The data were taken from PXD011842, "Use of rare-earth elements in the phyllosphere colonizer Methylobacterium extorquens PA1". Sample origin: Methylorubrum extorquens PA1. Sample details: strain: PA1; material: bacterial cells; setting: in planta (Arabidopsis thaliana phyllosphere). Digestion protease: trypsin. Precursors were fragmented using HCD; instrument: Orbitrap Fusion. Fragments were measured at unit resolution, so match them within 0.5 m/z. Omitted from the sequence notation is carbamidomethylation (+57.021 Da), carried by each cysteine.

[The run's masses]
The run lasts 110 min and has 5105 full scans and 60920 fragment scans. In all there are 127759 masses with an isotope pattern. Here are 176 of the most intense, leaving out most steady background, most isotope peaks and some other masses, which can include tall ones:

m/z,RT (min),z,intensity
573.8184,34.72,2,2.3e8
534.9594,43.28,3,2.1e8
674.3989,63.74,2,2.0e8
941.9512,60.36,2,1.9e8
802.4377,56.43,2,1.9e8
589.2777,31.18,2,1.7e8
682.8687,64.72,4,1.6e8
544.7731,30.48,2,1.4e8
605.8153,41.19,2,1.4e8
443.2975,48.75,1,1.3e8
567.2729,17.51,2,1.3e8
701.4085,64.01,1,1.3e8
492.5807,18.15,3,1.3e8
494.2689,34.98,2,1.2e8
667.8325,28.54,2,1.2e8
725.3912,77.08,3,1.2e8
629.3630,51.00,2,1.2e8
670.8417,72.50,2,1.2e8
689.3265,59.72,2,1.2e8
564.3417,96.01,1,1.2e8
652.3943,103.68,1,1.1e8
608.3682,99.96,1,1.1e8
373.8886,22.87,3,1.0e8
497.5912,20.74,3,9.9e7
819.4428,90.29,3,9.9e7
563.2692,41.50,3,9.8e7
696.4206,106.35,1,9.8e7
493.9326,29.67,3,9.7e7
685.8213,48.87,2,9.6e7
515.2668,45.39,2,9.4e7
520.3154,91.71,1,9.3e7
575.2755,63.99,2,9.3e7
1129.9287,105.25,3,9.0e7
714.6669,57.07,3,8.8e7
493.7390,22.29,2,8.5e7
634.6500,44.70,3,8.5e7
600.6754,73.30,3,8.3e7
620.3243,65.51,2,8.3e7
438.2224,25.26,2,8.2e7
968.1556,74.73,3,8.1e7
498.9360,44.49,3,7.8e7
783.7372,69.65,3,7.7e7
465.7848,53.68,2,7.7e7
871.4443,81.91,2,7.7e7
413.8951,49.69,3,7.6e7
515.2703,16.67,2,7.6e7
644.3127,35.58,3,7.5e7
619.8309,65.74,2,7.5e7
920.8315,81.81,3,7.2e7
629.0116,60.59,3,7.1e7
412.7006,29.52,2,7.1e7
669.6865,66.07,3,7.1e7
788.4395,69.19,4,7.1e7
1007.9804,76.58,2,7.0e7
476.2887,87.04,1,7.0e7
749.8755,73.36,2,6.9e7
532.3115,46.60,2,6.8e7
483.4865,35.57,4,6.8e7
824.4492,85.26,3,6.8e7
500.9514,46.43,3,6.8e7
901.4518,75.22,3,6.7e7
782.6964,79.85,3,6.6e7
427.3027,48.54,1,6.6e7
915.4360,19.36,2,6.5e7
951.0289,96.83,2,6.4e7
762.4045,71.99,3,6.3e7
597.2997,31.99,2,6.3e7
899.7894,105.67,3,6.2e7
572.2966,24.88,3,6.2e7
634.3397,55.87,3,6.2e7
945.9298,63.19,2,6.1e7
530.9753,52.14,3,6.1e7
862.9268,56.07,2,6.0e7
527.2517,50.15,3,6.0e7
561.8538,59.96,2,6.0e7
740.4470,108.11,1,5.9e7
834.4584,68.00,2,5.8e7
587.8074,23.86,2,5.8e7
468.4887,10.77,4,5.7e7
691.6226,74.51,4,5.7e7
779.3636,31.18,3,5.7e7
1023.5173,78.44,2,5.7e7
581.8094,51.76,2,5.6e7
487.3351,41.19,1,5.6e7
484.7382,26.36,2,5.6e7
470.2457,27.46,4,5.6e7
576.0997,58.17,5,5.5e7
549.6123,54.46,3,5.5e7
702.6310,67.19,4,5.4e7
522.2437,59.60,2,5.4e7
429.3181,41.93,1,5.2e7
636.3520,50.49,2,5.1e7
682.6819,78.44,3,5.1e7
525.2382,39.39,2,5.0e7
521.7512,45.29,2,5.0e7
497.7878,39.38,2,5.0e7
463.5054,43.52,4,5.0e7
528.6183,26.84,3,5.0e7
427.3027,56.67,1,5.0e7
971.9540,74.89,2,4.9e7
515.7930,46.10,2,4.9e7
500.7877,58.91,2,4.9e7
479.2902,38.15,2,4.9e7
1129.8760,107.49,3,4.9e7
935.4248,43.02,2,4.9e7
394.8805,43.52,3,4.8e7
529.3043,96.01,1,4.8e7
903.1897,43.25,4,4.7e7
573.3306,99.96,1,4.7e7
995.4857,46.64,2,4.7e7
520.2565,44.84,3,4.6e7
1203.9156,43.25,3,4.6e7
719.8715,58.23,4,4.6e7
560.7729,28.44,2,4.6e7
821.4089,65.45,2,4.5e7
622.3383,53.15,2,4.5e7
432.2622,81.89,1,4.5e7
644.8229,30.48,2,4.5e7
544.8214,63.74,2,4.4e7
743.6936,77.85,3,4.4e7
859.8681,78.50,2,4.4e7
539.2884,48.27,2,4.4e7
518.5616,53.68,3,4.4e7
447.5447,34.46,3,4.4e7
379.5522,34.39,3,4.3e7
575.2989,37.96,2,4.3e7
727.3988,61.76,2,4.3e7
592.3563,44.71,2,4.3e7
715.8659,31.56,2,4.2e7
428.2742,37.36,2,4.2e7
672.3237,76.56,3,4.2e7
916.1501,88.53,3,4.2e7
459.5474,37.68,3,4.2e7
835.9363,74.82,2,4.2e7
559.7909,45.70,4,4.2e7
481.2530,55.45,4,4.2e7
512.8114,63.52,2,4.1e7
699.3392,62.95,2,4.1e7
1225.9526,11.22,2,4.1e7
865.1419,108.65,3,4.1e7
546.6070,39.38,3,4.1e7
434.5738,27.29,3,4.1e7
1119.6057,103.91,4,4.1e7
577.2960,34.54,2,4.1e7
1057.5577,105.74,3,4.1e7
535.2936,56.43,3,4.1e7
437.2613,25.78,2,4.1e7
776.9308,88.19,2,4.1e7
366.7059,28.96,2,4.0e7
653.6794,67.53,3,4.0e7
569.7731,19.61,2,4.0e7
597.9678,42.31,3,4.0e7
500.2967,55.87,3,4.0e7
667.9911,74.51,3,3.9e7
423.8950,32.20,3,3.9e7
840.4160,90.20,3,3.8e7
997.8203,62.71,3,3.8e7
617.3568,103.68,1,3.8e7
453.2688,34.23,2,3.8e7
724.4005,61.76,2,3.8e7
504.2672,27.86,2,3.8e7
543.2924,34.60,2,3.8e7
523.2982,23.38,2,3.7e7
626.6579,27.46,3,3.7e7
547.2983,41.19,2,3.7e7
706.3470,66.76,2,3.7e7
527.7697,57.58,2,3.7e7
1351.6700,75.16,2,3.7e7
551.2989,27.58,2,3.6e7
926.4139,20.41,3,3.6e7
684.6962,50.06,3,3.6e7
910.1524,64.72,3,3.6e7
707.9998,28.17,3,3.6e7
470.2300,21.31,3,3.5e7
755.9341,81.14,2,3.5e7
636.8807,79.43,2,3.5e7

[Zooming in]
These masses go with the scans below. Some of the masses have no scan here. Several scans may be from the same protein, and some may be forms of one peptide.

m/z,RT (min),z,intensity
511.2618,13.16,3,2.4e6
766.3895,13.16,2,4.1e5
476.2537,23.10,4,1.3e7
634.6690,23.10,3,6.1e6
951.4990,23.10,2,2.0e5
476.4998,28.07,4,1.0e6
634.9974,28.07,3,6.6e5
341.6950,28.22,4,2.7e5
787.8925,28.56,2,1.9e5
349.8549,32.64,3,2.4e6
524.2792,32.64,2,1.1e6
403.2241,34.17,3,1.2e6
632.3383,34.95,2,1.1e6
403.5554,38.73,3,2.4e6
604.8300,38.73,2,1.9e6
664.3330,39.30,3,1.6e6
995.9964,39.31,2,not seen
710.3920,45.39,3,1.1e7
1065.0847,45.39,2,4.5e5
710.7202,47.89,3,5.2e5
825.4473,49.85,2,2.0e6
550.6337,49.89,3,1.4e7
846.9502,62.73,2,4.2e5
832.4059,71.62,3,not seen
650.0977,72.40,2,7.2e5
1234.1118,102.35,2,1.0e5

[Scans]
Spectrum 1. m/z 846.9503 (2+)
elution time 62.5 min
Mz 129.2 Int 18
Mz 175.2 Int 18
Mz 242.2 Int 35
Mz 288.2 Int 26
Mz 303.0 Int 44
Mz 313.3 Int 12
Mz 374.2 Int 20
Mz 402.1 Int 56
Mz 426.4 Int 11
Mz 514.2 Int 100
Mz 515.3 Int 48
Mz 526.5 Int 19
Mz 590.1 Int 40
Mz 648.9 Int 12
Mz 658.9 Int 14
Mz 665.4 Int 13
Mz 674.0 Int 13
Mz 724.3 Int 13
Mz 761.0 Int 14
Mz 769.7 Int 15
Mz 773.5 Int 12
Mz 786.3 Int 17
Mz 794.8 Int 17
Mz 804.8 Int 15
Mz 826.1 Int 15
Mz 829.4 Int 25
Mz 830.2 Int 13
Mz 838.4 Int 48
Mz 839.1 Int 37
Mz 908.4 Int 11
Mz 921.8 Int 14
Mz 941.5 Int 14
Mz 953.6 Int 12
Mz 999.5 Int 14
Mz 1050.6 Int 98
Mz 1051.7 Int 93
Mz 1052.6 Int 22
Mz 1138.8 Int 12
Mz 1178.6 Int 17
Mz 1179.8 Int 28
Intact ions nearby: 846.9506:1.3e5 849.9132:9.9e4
Fragment assignments:
- y1, 175.2
- y2, 288.2
- b3, 303.0
- a4, 374.2
- b4, 402.1
- y4, 514.2
- y11²⁺, 590.1
- y14²⁺, 724.3
- b9, 908.4
- y9, 953.6
- y10, 1050.6
- y11, 1178.6
- b12, 1179.8
Interpretation: [Carbamyl]-SDGVIKPPAGVDPEIR
Estimated probability: 0.90

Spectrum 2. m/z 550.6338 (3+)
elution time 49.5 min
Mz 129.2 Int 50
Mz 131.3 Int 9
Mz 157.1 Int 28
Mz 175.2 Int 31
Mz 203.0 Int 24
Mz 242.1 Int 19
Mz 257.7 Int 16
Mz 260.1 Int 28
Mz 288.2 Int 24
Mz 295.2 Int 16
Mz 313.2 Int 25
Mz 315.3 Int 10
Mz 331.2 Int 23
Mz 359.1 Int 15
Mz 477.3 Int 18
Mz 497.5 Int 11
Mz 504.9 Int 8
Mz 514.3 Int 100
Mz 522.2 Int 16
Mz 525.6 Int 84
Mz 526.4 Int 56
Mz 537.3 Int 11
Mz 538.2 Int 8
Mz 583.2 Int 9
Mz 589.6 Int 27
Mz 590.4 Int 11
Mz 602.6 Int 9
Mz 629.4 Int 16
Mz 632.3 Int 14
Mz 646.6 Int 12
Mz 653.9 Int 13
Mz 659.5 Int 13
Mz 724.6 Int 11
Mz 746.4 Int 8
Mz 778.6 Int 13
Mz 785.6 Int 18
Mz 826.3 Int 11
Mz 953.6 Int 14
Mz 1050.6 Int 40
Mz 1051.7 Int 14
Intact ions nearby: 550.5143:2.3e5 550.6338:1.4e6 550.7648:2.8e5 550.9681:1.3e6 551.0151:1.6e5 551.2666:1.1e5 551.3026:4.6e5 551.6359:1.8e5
Relative to scan 1, the neutral mass is about 43.01 Da lighter. Shared peaks include scan 1's y1, y2, y4, y9, y10 and y14²⁺. Shifted by that mass: that scan's b3 to 260.1, b4 to 359.1.
Fragment assignments:
- y1-H2O, 157.1
- y1, 175.2
- b2, 203.0
- b3-H2O, 242.1
- y4²⁺, 257.7
- b3, 260.1
- y2, 288.2
- y5²⁺, 315.3
- a4, 331.2
- b4, 359.1
- y9²⁺, 477.3
- y4, 514.3
- y10²⁺, 525.6
- y5, 629.4
- y12²⁺, 646.6
- y14²⁺, 724.6
- y7, 785.6
- y9, 953.6
- y10, 1050.6
- y10 M+1, 1051.7
Interpretation: SDGVIKPPAGVDPEIR
Estimated probability: 0.99

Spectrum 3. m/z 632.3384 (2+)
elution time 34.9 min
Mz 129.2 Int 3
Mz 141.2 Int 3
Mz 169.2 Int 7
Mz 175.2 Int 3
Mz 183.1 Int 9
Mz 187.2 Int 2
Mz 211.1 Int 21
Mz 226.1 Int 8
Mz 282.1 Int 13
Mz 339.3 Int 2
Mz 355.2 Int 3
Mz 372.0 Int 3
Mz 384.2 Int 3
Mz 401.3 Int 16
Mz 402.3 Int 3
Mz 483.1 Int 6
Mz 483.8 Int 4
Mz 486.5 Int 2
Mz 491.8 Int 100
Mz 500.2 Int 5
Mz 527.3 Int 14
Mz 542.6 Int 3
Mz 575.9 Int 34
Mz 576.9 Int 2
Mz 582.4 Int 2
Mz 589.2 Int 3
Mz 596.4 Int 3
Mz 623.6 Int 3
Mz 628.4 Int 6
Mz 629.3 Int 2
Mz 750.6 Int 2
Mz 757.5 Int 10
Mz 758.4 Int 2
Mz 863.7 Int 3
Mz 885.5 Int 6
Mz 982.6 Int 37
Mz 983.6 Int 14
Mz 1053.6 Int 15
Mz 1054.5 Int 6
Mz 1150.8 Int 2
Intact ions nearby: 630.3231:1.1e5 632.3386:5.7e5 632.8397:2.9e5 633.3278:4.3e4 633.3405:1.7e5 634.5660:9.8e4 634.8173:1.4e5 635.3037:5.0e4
Fragment assignments:
- y1, 175.2
- a2, 183.1
- b2, 211.1
- b3, 282.1
- y3-NH3, 384.2
- y3, 401.3
- y3 M+1, 402.3
- y8²⁺, 491.8
- y4, 500.2
- y9²⁺, 527.3
- y10²⁺, 575.9
- p-H2O²⁺, 623.6
- y5, 628.4
- y5 M+1, 629.3
- y6, 757.5
- y6 M+1, 758.4
- b8, 863.7
- y7, 885.5
- y8, 982.6
- y8 M+1, 983.6
- y9, 1053.6
- y9 M+1, 1054.5
Interpretation: LPAPQEQVPER
Estimated probability: 0.99

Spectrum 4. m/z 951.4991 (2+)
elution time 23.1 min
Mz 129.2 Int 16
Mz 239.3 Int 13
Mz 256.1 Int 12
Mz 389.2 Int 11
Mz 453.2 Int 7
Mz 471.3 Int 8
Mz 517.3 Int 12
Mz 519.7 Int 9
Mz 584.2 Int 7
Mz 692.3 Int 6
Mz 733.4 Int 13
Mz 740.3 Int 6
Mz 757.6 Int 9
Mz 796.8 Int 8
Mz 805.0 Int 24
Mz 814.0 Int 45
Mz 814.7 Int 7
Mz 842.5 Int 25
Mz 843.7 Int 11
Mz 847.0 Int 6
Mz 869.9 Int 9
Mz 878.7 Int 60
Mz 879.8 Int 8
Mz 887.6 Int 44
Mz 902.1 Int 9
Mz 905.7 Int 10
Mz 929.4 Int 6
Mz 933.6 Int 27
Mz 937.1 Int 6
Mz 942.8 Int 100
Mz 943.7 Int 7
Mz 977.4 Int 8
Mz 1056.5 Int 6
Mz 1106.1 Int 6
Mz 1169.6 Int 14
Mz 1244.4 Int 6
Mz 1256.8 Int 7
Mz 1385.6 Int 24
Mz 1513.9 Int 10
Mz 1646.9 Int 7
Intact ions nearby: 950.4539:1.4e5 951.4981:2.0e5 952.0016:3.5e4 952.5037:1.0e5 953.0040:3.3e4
Fragment assignments:
- y1-H2O, 129.2
- b2-NH3, 239.3
- b2, 256.1
- y3, 389.2
- y4, 517.3
- b11-H2O²⁺, 519.7
- y6, 733.4
- b7, 740.3
- b15²⁺, 757.6
- b16-H2O²⁺, 805.0
- b16²⁺, 814.0
- b17²⁺, 878.7
- y17²⁺, 902.1
- p-H2O²⁺, 942.8
- b11, 1056.5
- b12, 1169.6
- b13, 1256.8
- b14, 1385.6
- b15, 1513.9
- y16, 1646.9
Interpretation: VRPESGNSGATLSEKLEK
Estimated probability: 0.99

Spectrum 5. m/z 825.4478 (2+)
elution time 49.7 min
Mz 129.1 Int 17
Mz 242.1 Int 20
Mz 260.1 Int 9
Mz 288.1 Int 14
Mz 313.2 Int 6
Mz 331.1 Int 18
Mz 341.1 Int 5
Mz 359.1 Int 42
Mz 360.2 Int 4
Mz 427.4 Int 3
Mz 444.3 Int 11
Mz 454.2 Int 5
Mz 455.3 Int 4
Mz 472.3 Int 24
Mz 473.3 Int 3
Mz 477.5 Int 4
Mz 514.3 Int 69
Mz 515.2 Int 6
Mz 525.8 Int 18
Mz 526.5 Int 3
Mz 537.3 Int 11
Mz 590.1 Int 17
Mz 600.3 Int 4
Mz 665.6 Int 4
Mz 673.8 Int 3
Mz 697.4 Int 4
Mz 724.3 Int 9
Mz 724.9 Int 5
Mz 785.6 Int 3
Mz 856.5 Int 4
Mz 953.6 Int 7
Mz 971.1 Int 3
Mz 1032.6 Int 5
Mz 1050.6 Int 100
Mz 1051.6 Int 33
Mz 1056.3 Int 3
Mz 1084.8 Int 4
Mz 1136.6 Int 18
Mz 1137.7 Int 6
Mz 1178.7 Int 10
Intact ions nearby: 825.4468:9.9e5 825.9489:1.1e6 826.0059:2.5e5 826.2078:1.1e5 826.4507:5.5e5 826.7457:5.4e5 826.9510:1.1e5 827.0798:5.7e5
Same neutral mass as scan 2, at another charge and at about the same time. Shared peaks include that scan's y2, y4, y7, y9, y9²⁺, y10, y10²⁺ and y14²⁺.
Fragment assignments:
- b3-H2O, 242.1
- b3, 260.1
- y2, 288.1
- a4, 331.1
- b4-H2O, 341.1
- b4, 359.1
- b4 M+1, 360.2
- a5, 444.3
- b5-H2O, 454.2
- b5, 472.3
- b5 M+1, 473.3
- y9²⁺, 477.5
- y4, 514.3
- y4 M+1, 515.2
- y10²⁺, 525.8
- y11²⁺, 590.1
- b6, 600.3
- b7, 697.4
- y14²⁺, 724.3
- y7, 785.6
- y8, 856.5
- y9, 953.6
- y10-H2O, 1032.6
- y10, 1050.6
- y10 M+1, 1051.6
- b12, 1136.6
- b12 M+1, 1137.7
- y11, 1178.7
Interpretation: SDGVIKPPAGVDPEIR
Estimated probability: 0.99

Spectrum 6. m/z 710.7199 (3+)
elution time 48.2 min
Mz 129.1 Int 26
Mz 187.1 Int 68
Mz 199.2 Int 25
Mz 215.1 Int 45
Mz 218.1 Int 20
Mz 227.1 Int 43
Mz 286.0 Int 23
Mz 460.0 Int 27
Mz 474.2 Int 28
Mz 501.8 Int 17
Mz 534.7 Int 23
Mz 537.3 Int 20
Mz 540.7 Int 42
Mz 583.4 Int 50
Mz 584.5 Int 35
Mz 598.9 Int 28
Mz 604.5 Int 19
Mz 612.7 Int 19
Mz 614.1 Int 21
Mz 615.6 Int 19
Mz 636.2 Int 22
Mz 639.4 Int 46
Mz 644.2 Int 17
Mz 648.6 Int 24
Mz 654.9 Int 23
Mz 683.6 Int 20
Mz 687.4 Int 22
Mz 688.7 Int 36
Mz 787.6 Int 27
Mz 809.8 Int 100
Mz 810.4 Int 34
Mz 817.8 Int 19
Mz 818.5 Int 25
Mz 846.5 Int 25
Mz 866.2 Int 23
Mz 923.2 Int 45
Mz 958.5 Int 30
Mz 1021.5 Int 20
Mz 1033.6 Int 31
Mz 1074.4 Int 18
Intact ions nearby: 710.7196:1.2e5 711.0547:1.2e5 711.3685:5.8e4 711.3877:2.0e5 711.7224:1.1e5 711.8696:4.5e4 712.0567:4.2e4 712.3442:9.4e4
Fragment assignments:
- y1-H2O, 129.1
- a2, 187.1
- b2, 215.1
- y2, 218.1
- b3, 286.0
- y16³⁺, 540.7
- y17³⁺, 583.4
- y19³⁺, 639.4
- y16²⁺, 809.8
- y18²⁺, 923.2
- y19²⁺, 958.5
- y10, 1021.5
Interpretation: TIAPEPTPNSTPVIKPPGN[Deamidated]AK
Estimated probability: 0.75

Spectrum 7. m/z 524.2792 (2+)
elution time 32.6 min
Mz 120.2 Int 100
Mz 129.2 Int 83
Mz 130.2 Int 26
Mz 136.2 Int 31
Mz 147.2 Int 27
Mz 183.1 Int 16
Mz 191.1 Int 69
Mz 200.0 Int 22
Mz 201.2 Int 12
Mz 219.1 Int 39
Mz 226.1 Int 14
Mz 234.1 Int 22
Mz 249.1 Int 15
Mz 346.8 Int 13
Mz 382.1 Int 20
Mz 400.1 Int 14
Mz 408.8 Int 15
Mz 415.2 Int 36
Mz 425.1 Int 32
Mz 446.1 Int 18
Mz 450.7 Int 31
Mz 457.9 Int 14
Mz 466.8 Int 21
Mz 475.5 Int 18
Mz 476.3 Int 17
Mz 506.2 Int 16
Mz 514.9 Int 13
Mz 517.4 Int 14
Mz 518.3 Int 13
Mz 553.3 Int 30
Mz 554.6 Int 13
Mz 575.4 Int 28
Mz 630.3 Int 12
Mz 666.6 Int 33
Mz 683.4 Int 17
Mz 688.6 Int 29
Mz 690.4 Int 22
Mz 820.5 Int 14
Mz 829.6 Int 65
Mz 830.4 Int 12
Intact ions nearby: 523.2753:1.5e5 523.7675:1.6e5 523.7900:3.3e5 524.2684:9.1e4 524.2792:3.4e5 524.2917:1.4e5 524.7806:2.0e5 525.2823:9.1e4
Fragment assignments:
- y1-H2O, 129.2
- immonium Y, 136.2
- y1, 147.2
- a2, 191.1
- b2, 219.1
- b3, 382.1
- y6²⁺, 415.2
- y3, 425.1
- y7²⁺, 450.7
- y4, 553.3
- y5, 666.6
- y6, 829.6
- y6 M+1, 830.4
Interpretation: FAYIKYDK
Estimated probability: 0.99

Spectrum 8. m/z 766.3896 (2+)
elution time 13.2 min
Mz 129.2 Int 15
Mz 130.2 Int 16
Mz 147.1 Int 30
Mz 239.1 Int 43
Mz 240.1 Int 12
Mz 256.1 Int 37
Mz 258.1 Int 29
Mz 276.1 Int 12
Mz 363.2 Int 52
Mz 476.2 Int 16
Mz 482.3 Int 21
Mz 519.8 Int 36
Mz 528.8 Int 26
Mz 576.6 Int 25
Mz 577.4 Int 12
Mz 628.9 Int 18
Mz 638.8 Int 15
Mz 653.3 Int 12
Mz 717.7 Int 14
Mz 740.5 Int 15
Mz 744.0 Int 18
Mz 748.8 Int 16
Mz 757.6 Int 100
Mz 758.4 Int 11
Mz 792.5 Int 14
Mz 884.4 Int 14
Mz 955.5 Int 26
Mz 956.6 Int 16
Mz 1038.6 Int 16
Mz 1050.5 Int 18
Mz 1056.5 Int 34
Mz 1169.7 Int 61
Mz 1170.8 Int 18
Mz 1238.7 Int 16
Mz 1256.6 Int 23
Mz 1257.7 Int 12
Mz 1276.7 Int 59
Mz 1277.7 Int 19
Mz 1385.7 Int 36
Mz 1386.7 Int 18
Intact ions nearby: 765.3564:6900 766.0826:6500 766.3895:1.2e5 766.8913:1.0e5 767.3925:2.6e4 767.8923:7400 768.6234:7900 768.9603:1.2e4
Against scan 4, the neutral mass is about 370.22 Da lighter. Recurring here: that scan's b2, b7, b11, b12, b13 and b14. Shifted by that mass, divided by the ion's charge: that scan's b16²⁺ to 628.9 (b13²⁺ here), y4 to 147.1 (y1 here), y6 to 363.2 (y3 here), y16 to 1276.7 (y13 here).
Fragment assignments:
- y1-H2O, 129.2
- y1, 147.1
- b2-NH3, 239.1
- b2, 256.1
- y2-H2O, 258.1
- y2, 276.1
- y3, 363.2
- y4, 476.2
- b4, 482.3
- b11²⁺, 528.8
- b13²⁺, 628.9
- y13²⁺, 638.8
- b7, 740.5
- p-H2O²⁺, 757.6
- y8, 792.5
- b9, 884.4
- b10, 955.5
- b10 M+1, 956.6
- b11-H2O, 1038.6
- y11, 1050.5
- b11, 1056.5
- b12, 1169.7
- b12 M+1, 1170.8
- b13, 1256.6
- b13 M+1, 1257.7
- y13, 1276.7
- y13 M+1, 1277.7
- b14, 1385.7
- b14 M+1, 1386.7
Interpretation: VRPESGNSGATLSEK
Estimated probability: 0.99

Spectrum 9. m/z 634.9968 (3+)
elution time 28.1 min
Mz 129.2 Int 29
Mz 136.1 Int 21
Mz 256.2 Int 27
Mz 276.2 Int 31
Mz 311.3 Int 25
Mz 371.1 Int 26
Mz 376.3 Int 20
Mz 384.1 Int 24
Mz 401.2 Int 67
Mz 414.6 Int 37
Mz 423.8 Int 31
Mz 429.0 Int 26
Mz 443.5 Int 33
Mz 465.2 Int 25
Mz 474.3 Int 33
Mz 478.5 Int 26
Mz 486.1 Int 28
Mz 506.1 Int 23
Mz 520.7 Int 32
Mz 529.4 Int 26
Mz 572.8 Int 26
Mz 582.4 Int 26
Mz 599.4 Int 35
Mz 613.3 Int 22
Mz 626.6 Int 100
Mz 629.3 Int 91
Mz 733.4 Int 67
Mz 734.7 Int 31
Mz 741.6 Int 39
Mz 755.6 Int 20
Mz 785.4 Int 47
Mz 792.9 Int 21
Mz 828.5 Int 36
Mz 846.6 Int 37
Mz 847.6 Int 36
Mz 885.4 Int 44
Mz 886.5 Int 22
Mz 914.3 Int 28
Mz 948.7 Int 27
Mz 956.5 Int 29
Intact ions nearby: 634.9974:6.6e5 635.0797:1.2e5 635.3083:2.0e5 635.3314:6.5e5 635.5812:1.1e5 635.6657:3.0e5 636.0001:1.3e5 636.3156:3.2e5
Fragment assignments:
- b2, 256.2
- y2, 276.2
- b7²⁺ or y3-H2O, 371.1
- y7²⁺, 423.8
- b9²⁺, 443.5
- b4-NH3, 465.2
- b11²⁺ or y10-H2O²⁺, 529.4
- y11-H2O²⁺, 572.8
- b6, 626.6
- y6, 733.4
- b7, 741.6
- b8, 828.5
- y7, 846.6
- b9, 885.4
- b9 M+1, 886.5
- b10, 956.5
Interpretation: VRPESGN[Deamidated]SGATLSEKLEK
Estimated probability: 0.90

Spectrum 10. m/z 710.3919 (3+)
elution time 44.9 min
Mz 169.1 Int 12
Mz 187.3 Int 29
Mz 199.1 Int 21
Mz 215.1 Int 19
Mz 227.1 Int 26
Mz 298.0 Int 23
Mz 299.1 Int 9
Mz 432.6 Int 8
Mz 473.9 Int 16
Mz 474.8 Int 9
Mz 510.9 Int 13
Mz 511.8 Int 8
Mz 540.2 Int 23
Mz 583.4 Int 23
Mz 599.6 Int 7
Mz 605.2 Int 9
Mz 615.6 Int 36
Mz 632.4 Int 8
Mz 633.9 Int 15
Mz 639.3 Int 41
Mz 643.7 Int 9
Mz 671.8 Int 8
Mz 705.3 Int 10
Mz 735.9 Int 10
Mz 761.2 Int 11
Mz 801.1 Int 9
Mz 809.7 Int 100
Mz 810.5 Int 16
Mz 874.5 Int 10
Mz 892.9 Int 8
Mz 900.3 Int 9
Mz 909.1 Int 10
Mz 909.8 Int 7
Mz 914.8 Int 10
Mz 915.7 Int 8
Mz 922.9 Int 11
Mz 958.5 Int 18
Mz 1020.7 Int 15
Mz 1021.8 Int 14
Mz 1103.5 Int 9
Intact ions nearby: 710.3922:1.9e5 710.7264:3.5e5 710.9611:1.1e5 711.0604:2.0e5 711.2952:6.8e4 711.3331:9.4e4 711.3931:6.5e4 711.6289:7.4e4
Fragment assignments:
- a2, 187.3
- b2, 215.1
- y10²⁺, 510.9
- y16³⁺, 540.2
- y6, 583.4
- y12²⁺, 605.2
- y18³⁺, 615.6
- y19³⁺, 639.3
- y15²⁺, 761.2
- y16²⁺, 809.7
- y18²⁺, 922.9
- y10, 1020.7
Interpretation: TIAPEPTPNSTPVIKPPGNAK
Estimated probability: 0.90

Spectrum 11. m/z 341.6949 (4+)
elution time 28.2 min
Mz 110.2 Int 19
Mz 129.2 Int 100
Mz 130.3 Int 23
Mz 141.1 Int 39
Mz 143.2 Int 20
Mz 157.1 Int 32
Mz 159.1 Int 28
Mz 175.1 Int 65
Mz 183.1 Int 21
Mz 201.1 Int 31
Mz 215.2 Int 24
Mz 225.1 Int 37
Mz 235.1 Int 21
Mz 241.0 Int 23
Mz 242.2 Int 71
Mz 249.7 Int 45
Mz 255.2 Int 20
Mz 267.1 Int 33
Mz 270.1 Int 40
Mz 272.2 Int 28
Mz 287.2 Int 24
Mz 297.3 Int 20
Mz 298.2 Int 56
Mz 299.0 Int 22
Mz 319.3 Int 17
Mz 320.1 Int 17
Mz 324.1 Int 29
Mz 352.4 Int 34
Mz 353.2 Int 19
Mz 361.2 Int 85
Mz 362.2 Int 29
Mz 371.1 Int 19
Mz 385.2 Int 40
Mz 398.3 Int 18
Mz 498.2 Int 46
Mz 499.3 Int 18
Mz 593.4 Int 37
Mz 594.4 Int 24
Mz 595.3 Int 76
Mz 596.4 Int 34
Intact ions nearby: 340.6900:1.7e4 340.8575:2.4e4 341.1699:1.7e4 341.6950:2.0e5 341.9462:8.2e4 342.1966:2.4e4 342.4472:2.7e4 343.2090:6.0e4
Fragment assignments:
- immonium H, 110.2
- y1-H2O, 157.1
- immonium W, 159.1
- y1, 175.1
- a2, 242.2
- y3²⁺, 249.7
- b2, 270.1
- y4²⁺, 298.2
- y2, 361.2
- y2 M+1, 362.2
- b6²⁺, 385.2
- b3, 398.3
- y3, 498.2
- y3 M+1, 499.3
- y4, 595.3
- y4 M+1, 596.4
Interpretation: RLKEELPHWR
Estimated probability: 0.99

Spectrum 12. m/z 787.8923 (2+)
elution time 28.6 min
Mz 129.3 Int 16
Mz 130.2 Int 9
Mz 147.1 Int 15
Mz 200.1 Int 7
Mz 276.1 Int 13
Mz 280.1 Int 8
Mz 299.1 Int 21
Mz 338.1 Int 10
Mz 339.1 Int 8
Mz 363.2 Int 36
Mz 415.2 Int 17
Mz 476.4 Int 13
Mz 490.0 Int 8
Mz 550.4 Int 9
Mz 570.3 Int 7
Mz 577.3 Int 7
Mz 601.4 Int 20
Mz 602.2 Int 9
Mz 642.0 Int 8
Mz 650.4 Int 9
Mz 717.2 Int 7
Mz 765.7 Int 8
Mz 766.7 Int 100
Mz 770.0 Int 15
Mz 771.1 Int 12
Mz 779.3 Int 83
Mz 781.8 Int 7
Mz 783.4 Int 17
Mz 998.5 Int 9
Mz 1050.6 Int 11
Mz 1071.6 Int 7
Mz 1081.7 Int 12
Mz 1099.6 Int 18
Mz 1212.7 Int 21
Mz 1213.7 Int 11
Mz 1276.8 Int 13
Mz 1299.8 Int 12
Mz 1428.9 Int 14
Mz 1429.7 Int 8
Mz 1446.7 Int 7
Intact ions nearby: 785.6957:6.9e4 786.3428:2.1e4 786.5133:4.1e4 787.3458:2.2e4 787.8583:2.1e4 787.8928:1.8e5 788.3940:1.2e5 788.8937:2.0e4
Against scan 8, the neutral mass is about 43.01 Da heavier. Recurring here: scan 8's y1, y2, y3, y4, y11 and y13. Moved by the same mass, divided by the ion's charge: that scan's b2 to 299.1, b7 to 783.4, b10 to 998.5, b11 to 1099.6, b11²⁺ to 550.4.
Fragment assignments:
- y1-H2O, 129.3
- y1, 147.1
- y2, 276.1
- b2, 299.1
- y3, 363.2
- y4, 476.4
- b11²⁺, 550.4
- y5, 577.3
- b13²⁺, 650.4
- y14²⁺, 717.2
- p-H2O²⁺, 779.3
- b7, 783.4
- b10, 998.5
- y11, 1050.6
- a11, 1071.6
- b11-H2O, 1081.7
- b11, 1099.6
- b12, 1212.7
- b12 M+1, 1213.7
- y13, 1276.8
- b13, 1299.8
- b14, 1428.9
Interpretation: [Carbamyl]-VRPESGNSGATLSEK
Estimated probability: 0.65

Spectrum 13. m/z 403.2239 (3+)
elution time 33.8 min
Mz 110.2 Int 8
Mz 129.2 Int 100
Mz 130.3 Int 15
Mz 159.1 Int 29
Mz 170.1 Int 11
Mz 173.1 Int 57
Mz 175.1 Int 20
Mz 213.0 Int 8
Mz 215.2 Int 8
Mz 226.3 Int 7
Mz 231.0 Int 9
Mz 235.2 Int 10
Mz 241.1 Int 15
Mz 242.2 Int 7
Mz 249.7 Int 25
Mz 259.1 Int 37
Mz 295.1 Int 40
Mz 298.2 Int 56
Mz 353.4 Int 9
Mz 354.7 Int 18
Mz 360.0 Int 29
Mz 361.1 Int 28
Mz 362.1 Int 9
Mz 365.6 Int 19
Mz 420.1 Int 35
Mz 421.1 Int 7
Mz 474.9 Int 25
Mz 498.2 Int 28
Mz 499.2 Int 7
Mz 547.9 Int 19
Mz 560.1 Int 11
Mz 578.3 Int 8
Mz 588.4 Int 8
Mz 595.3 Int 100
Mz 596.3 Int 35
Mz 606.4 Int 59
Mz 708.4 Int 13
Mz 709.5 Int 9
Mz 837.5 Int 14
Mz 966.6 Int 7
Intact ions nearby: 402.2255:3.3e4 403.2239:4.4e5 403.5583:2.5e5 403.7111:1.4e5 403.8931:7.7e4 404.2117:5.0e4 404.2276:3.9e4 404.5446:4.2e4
Against scan 11, this peptide measures about 156.10 Da lighter. Recurring here: scan 11's y1, y3, y3²⁺, y4 and y4²⁺.
Fragment assignments:
- immonium H, 110.2
- immonium W, 159.1
- y1, 175.1
- y3²⁺, 249.7
- y4²⁺, 298.2
- y5²⁺, 354.7
- y8³⁺, 365.6
- y7-H2O²⁺, 474.9
- y3, 498.2
- y3 M+1, 499.2
- y8²⁺, 547.9
- y4-NH3, 578.3
- y4, 595.3
- y4 M+1, 596.3
- y5, 708.4
- y6, 837.5
- y7, 966.6
Interpretation: LKEELPHWR
Estimated probability: 0.99

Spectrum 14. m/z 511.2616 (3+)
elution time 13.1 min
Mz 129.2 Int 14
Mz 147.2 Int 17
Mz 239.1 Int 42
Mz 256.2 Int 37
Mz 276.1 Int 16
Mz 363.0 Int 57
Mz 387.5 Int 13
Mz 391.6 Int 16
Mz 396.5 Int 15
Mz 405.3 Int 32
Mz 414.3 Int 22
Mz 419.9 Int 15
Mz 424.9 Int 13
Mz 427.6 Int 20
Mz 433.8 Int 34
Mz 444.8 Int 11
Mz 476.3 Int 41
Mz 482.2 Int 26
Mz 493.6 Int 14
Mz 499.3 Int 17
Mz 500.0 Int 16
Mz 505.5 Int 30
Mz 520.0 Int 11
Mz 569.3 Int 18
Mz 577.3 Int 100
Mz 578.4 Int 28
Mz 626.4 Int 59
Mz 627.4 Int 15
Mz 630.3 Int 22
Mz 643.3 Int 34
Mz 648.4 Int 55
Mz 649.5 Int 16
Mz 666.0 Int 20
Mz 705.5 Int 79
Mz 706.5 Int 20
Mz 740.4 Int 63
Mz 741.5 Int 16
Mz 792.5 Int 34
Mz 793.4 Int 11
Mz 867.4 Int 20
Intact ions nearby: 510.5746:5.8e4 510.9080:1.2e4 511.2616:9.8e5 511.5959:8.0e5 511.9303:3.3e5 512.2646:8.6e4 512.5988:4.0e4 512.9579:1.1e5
Same neutral mass as scan 8, at another charge and at about the same time. The peaks in common include scan 8's b2, b7, y1, y2, y3, y4 and y8.
Fragment assignments:
- y1, 147.2
- b2, 256.2
- y2, 276.1
- y3, 363.0
- b8-H2O²⁺, 405.3
- b8²⁺, 414.3
- b9-H2O²⁺, 433.8
- y9-H2O²⁺, 444.8
- y4, 476.3
- b4 or y10²⁺, 482.2
- p-H2O³⁺, 505.5
- b5, 569.3
- y5, 577.3
- y5 M+1, 578.4
- b6, 626.4
- b6 M+1, 627.4
- y6, 648.4
- y6 M+1, 649.5
- y7, 705.5
- y7 M+1, 706.5
- b7, 740.4
- b7 M+1, 741.5
- y8, 792.5
- y8 M+1, 793.4
- b9-NH3, 867.4
Interpretation: VRPESGNSGATLSEK
Estimated probability: 0.99

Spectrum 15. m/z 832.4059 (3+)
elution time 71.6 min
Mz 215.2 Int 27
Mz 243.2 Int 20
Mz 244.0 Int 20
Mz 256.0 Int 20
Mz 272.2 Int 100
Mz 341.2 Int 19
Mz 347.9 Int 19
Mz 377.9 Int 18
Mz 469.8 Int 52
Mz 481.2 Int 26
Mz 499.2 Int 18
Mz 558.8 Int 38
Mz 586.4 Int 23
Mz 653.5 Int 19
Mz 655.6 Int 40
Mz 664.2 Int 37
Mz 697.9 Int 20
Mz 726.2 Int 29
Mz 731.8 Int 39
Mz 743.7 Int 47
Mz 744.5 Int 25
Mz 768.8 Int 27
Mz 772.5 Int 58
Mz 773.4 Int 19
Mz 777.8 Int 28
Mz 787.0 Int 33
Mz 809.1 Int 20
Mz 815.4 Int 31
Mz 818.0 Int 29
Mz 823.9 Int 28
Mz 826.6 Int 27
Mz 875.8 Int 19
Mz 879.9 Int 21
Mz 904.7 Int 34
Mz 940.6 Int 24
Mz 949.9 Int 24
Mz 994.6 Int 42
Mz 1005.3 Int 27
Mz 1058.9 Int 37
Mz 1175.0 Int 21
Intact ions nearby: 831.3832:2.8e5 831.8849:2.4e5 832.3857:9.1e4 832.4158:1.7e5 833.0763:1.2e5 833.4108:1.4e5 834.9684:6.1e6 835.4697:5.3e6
Fragment assignments:
- a2, 215.2
- b2, 243.2
- y2, 272.2
- y16-H2O²⁺, 768.8
- y16²⁺, 777.8
- p-H2O³⁺, 826.6
Interpretation: IEEVVGWQPGTEGGALEGTPTDPR
Estimated probability: 0.60

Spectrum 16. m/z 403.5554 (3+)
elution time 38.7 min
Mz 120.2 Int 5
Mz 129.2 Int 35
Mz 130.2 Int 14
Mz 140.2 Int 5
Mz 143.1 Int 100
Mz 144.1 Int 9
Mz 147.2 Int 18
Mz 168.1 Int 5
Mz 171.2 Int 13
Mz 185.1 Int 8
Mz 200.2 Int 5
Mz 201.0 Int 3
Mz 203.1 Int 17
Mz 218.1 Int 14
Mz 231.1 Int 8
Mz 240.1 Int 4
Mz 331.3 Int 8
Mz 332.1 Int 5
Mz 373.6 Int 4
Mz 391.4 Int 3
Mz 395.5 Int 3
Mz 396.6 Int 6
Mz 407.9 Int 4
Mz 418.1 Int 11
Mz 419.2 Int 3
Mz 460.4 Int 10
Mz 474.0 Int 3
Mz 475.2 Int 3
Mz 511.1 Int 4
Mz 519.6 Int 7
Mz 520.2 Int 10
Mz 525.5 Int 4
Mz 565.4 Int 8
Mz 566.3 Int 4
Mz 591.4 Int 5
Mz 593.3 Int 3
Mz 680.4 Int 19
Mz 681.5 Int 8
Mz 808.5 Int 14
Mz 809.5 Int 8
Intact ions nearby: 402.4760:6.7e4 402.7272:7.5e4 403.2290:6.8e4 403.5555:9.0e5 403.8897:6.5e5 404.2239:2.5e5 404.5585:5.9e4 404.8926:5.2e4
Fragment assignments:
- immonium F, 120.2
- y1-H2O, 129.2
- a2, 143.1
- y1, 147.2
- b2, 171.2
- y2-H2O, 200.2
- y2, 218.1
- y3, 331.3
- y4, 418.1
- y4 M+1, 419.2
- y8-H2O²⁺, 460.4
- y9²⁺, 520.2
- y5, 565.4
- y6, 680.4
- y6 M+1, 681.5
- y7, 808.5
- y7 M+1, 809.5
Interpretation: GITEKDFSLAK
Estimated probability: 0.99

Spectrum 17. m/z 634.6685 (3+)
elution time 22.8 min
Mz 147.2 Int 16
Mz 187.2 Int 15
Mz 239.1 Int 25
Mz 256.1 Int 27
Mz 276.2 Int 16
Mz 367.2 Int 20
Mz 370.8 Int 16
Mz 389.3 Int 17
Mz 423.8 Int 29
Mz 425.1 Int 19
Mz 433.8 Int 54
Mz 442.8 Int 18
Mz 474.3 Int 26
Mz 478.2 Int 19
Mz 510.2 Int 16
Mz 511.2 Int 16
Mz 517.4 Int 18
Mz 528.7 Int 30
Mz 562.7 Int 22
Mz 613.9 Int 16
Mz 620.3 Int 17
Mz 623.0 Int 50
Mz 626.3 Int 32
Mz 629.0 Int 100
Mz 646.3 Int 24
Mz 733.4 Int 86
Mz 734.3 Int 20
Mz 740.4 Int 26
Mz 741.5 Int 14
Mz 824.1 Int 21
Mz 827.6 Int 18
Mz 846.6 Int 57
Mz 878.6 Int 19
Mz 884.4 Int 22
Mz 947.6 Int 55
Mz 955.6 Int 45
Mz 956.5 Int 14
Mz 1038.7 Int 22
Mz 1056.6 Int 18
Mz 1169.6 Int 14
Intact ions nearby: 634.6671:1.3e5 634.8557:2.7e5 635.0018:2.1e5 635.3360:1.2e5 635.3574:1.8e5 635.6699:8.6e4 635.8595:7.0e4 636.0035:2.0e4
The same neutral mass as scan 4, at another charge and at about the same time. The peaks in common include scan 4's b2, b7, b11, b12, b17²⁺, y3, y4 and y6.
Fragment assignments:
- y1, 147.2
- b2-NH3, 239.1
- b2, 256.1
- y2, 276.2
- y6²⁺, 367.2
- b7²⁺, 370.8
- y3, 389.3
- y7²⁺, 423.8
- b9-H2O²⁺, 433.8
- b9²⁺, 442.8
- y8²⁺ or y14³⁺, 474.3
- b10²⁺, 478.2
- y9²⁺, 510.2
- y4, 517.4
- b11²⁺, 528.7
- b6, 626.3
- y5, 646.3
- y6, 733.4
- y6 M+1, 734.3
- b7, 740.4
- b7 M+1, 741.5
- y16²⁺, 824.1
- b8, 827.6
- y7, 846.6
- b17²⁺, 878.6
- b9, 884.4
- y8, 947.6
- b10, 955.6
- b10 M+1, 956.5
- b11, 1056.6
- b12, 1169.6
Interpretation: VRPESGNSGATLSEKLEK
Estimated probability: 0.99

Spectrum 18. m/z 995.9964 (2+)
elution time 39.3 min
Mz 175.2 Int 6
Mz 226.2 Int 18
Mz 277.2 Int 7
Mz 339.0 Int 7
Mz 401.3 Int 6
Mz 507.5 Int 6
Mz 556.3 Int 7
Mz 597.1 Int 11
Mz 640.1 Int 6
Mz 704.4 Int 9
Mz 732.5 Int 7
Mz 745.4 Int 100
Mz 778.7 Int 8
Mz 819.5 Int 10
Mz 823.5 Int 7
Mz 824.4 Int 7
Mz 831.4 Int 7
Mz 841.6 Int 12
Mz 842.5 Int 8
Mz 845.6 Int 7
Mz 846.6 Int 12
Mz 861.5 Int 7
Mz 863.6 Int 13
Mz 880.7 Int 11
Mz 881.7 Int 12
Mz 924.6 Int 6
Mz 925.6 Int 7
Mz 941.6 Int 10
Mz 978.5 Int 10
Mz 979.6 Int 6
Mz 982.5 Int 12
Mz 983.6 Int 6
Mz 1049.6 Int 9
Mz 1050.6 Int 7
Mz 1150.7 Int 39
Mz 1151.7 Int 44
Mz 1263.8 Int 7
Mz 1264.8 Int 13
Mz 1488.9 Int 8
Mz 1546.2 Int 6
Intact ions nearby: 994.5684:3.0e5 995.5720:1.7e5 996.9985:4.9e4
Relative to scan 3, the neutral mass is about 727.32 Da heavier. The peaks in common include scan 3's y1, y3 and y8.
Fragment assignments:
- y1, 175.2
- y3, 401.3
- b8-H2O, 823.5
- b8, 841.6
- b8 M+1, 842.5
- y8, 982.5
- y8 M+1, 983.6
- y10, 1150.7
- y11, 1263.8
- y13, 1488.9
Interpretation: GQDSDPKLPAPQEQVPER
Estimated probability: 0.90

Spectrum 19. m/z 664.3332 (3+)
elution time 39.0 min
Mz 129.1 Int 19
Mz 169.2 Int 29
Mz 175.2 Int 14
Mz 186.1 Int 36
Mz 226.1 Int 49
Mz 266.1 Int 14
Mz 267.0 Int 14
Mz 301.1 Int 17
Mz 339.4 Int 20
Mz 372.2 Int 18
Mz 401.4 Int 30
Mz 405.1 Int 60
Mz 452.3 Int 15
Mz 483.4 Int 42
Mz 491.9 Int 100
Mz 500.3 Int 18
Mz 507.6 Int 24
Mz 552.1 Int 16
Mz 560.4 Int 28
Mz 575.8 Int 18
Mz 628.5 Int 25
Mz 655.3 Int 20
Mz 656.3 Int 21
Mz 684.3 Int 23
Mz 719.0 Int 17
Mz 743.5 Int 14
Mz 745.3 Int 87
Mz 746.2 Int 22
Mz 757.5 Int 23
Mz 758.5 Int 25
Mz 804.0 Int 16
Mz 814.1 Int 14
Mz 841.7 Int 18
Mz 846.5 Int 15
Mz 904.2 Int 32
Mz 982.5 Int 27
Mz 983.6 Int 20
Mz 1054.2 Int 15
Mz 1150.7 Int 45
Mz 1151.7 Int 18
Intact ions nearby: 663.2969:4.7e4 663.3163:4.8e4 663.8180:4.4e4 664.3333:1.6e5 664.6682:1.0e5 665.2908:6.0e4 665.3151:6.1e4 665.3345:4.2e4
The same neutral mass as scan 18, in a different charge state and at about the same time. Recurring here: that scan's b8, y1, y3, y8 and y10.
Fragment assignments:
- b2-NH3, 169.2
- y1, 175.2
- b2, 186.1
- b3, 301.1
- y3, 401.4
- y4-NH3, 483.4
- y8²⁺, 491.9
- y4, 500.3
- y10²⁺, 575.8
- y5, 628.5
- y13²⁺, 745.3
- y6, 757.5
- b8, 841.7
- y8, 982.5
- y8 M+1, 983.6
- y10, 1150.7
- y10 M+1, 1151.7
Interpretation: GQDSDPKLPAPQEQVPER
Estimated probability: 0.99

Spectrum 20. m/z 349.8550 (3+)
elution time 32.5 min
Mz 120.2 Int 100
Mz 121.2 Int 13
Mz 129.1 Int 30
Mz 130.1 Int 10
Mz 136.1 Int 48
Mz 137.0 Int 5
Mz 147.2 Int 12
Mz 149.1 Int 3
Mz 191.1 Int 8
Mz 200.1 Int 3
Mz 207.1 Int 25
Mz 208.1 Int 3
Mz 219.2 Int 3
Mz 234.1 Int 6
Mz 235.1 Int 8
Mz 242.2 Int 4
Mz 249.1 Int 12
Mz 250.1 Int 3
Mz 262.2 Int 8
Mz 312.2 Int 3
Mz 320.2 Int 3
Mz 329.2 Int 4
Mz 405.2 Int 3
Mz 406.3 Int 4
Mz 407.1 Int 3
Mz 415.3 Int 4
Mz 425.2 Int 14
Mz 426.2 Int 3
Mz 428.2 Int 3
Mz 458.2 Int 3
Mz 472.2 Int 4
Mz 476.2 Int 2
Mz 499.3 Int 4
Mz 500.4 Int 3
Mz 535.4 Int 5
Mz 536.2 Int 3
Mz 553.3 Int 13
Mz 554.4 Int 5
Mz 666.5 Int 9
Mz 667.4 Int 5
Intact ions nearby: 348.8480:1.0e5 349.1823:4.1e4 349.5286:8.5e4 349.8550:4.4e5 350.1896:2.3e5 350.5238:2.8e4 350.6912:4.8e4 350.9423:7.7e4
The same neutral mass as scan 7, in a different charge state and at about the same time. Recurring here: that scan's b2, y1, y3, y4, y5 and y6²⁺.
Fragment assignments:
- immonium F, 120.2
- y1-H2O, 129.1
- immonium Y, 136.1
- y1, 147.2
- a2, 191.1
- b2, 219.2
- y2, 262.2
- b5²⁺, 312.2
- y6²⁺, 415.3
- y3, 425.2
- y3 M+1, 426.2
- y4, 553.3
- y4 M+1, 554.4
- y5, 666.5
- y5 M+1, 667.4
Interpretation: FAYIKYDK
Estimated probability: 0.99

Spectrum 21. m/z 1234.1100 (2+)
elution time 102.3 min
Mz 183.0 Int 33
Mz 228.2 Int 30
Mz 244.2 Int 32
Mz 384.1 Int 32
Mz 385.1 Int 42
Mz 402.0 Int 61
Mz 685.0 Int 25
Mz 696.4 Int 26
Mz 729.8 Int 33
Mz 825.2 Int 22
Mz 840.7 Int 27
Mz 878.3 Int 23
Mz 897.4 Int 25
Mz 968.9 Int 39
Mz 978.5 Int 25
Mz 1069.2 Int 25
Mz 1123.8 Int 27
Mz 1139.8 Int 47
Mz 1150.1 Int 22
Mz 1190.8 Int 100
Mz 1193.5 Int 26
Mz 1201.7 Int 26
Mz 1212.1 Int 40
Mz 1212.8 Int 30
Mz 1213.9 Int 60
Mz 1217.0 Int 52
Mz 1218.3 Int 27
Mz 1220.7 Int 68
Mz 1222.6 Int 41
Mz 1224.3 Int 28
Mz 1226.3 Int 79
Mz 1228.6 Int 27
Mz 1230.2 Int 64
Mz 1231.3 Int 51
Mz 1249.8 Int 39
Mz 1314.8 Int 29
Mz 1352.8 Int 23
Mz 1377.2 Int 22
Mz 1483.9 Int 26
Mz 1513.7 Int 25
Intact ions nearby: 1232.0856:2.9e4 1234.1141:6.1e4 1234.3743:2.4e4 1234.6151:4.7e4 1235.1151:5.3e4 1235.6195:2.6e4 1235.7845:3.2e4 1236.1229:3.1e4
Fragment assignments: no assignments
Interpretation: no reliable match

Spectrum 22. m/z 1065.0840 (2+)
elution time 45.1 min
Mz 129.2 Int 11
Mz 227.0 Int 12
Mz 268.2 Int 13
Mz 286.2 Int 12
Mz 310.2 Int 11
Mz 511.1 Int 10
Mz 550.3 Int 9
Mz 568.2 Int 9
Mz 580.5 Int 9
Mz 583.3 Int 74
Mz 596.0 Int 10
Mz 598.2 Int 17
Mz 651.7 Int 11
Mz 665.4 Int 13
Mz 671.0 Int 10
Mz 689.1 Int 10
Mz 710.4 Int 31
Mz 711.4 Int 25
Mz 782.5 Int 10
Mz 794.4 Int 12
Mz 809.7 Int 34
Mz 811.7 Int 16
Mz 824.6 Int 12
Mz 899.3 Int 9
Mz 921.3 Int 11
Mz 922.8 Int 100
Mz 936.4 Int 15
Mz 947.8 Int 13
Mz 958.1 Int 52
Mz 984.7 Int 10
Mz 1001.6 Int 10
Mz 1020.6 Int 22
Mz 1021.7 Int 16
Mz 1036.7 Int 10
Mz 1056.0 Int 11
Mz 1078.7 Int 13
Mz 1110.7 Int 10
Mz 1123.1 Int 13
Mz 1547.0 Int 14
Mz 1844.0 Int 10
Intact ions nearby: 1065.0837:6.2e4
The same neutral mass as scan 10, at another charge and at about the same time. Recurring here: that scan's y6, y10, y10²⁺, y16²⁺ and y18²⁺.
Fragment assignments:
- b3-H2O, 268.2
- b3, 286.2
- y10²⁺, 511.1
- y6, 583.3
- y12-H2O²⁺, 596.0
- b7, 710.4
- y16²⁺, 809.7
- y8, 824.6
- y18²⁺, 922.8
- y19²⁺, 958.1
- y10, 1020.6
- y10 M+1, 1021.7
- p-H2O²⁺, 1056.0
- b15, 1547.0
- y18, 1844.0
Interpretation: TIAPEPTPNSTPVIKPPGNAK
Estimated probability: 0.99

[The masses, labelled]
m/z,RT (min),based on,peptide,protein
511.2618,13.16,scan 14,VRPESGNSGATLSEK,Serine/threonine protein kinase (A0AAX3WHY4)
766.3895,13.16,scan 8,VRPESGNSGATLSEK,Serine/threonine protein kinase (A0AAX3WHY4)
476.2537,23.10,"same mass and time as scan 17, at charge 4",VRPESGNSGATLSEKLEK,Serine/threonine protein kinase (A0AAX3WHY4)
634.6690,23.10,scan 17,VRPESGNSGATLSEKLEK,Serine/threonine protein kinase (A0AAX3WHY4)
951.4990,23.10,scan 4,VRPESGNSGATLSEKLEK,Serine/threonine protein kinase (A0AAX3WHY4)
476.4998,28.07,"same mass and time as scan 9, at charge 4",VRPESGN[Deamidated]SGATLSEKLEK,Serine/threonine protein kinase (A0AAX3WHY4)
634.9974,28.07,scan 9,VRPESGN[Deamidated]SGATLSEKLEK,Serine/threonine protein kinase (A0AAX3WHY4)
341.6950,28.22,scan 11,RLKEELPHWR,4a-hydroxytetrahydrobiopterin dehydratase (A0A1S1PAU0)
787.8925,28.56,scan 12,[Carbamyl]-VRPESGNSGATLSEK (uncertain),"Serine/threonine protein kinase (A0AAX3WHY4), if the peptide is right"
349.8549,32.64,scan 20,FAYIKYDK,4a-hydroxytetrahydrobiopterin dehydratase (A0A1S1PAU0)
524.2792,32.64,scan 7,FAYIKYDK,4a-hydroxytetrahydrobiopterin dehydratase (A0A1S1PAU0)
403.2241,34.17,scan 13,LKEELPHWR,4a-hydroxytetrahydrobiopterin dehydratase (A0A1S1PAU0)
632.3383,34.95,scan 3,LPAPQEQVPER,Serine/threonine protein kinase (A0AAX3WHY4)
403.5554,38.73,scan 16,GITEKDFSLAK,4a-hydroxytetrahydrobiopterin dehydratase (A0A1S1PAU0)
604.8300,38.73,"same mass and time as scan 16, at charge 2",GITEKDFSLAK,4a-hydroxytetrahydrobiopterin dehydratase (A0A1S1PAU0)
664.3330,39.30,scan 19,GQDSDPKLPAPQEQVPER,Serine/threonine protein kinase (A0AAX3WHY4)
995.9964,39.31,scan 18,GQDSDPKLPAPQEQVPER,Serine/threonine protein kinase (A0AAX3WHY4)
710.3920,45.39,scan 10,TIAPEPTPNSTPVIKPPGNAK,Serine/threonine protein kinase (A0AAX3WHY4)
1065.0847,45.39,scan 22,TIAPEPTPNSTPVIKPPGNAK,Serine/threonine protein kinase (A0AAX3WHY4)
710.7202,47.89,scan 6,TIAPEPTPNSTPVIKPPGN[Deamidated]AK (uncertain),"Serine/threonine protein kinase (A0AAX3WHY4), if the peptide is right"
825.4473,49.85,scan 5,SDGVIKPPAGVDPEIR,Serine/threonine protein kinase (A0AAX3WHY4)
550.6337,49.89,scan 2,SDGVIKPPAGVDPEIR,Serine/threonine protein kinase (A0AAX3WHY4)
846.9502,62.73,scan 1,[Carbamyl]-SDGVIKPPAGVDPEIR,Serine/threonine protein kinase (A0AAX3WHY4)
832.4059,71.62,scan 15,IEEVVGWQPGTEGGALEGTPTDPR (uncertain),"4a-hydroxytetrahydrobiopterin dehydratase (A0A1S1PAU0), if the peptide is right"
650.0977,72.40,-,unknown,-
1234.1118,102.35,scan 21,unknown,-

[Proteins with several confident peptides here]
- Scans 1, 2, 3, 4, 5, 8, 9, 10, 14, 17, 18, 19 and 22: 6 peptides of Serine/threonine protein kinase (KEC54_05000, A0AAX3WHY4, Methylorubrum extorquens). These scans cover residues 33-105 of its 105 residues. Scans 6 and 12 may belong here too.
- Scans 7, 11, 13, 16 and 20: 4 peptides of 4a-hydroxytetrahydrobiopterin dehydratase (BK022_03775, A0A1S1PAU0, Methylorubrum extorquens). These scans cover residues 17-26, 82-92 and 118-125 of its 125 residues. Scan 15 may belong here too.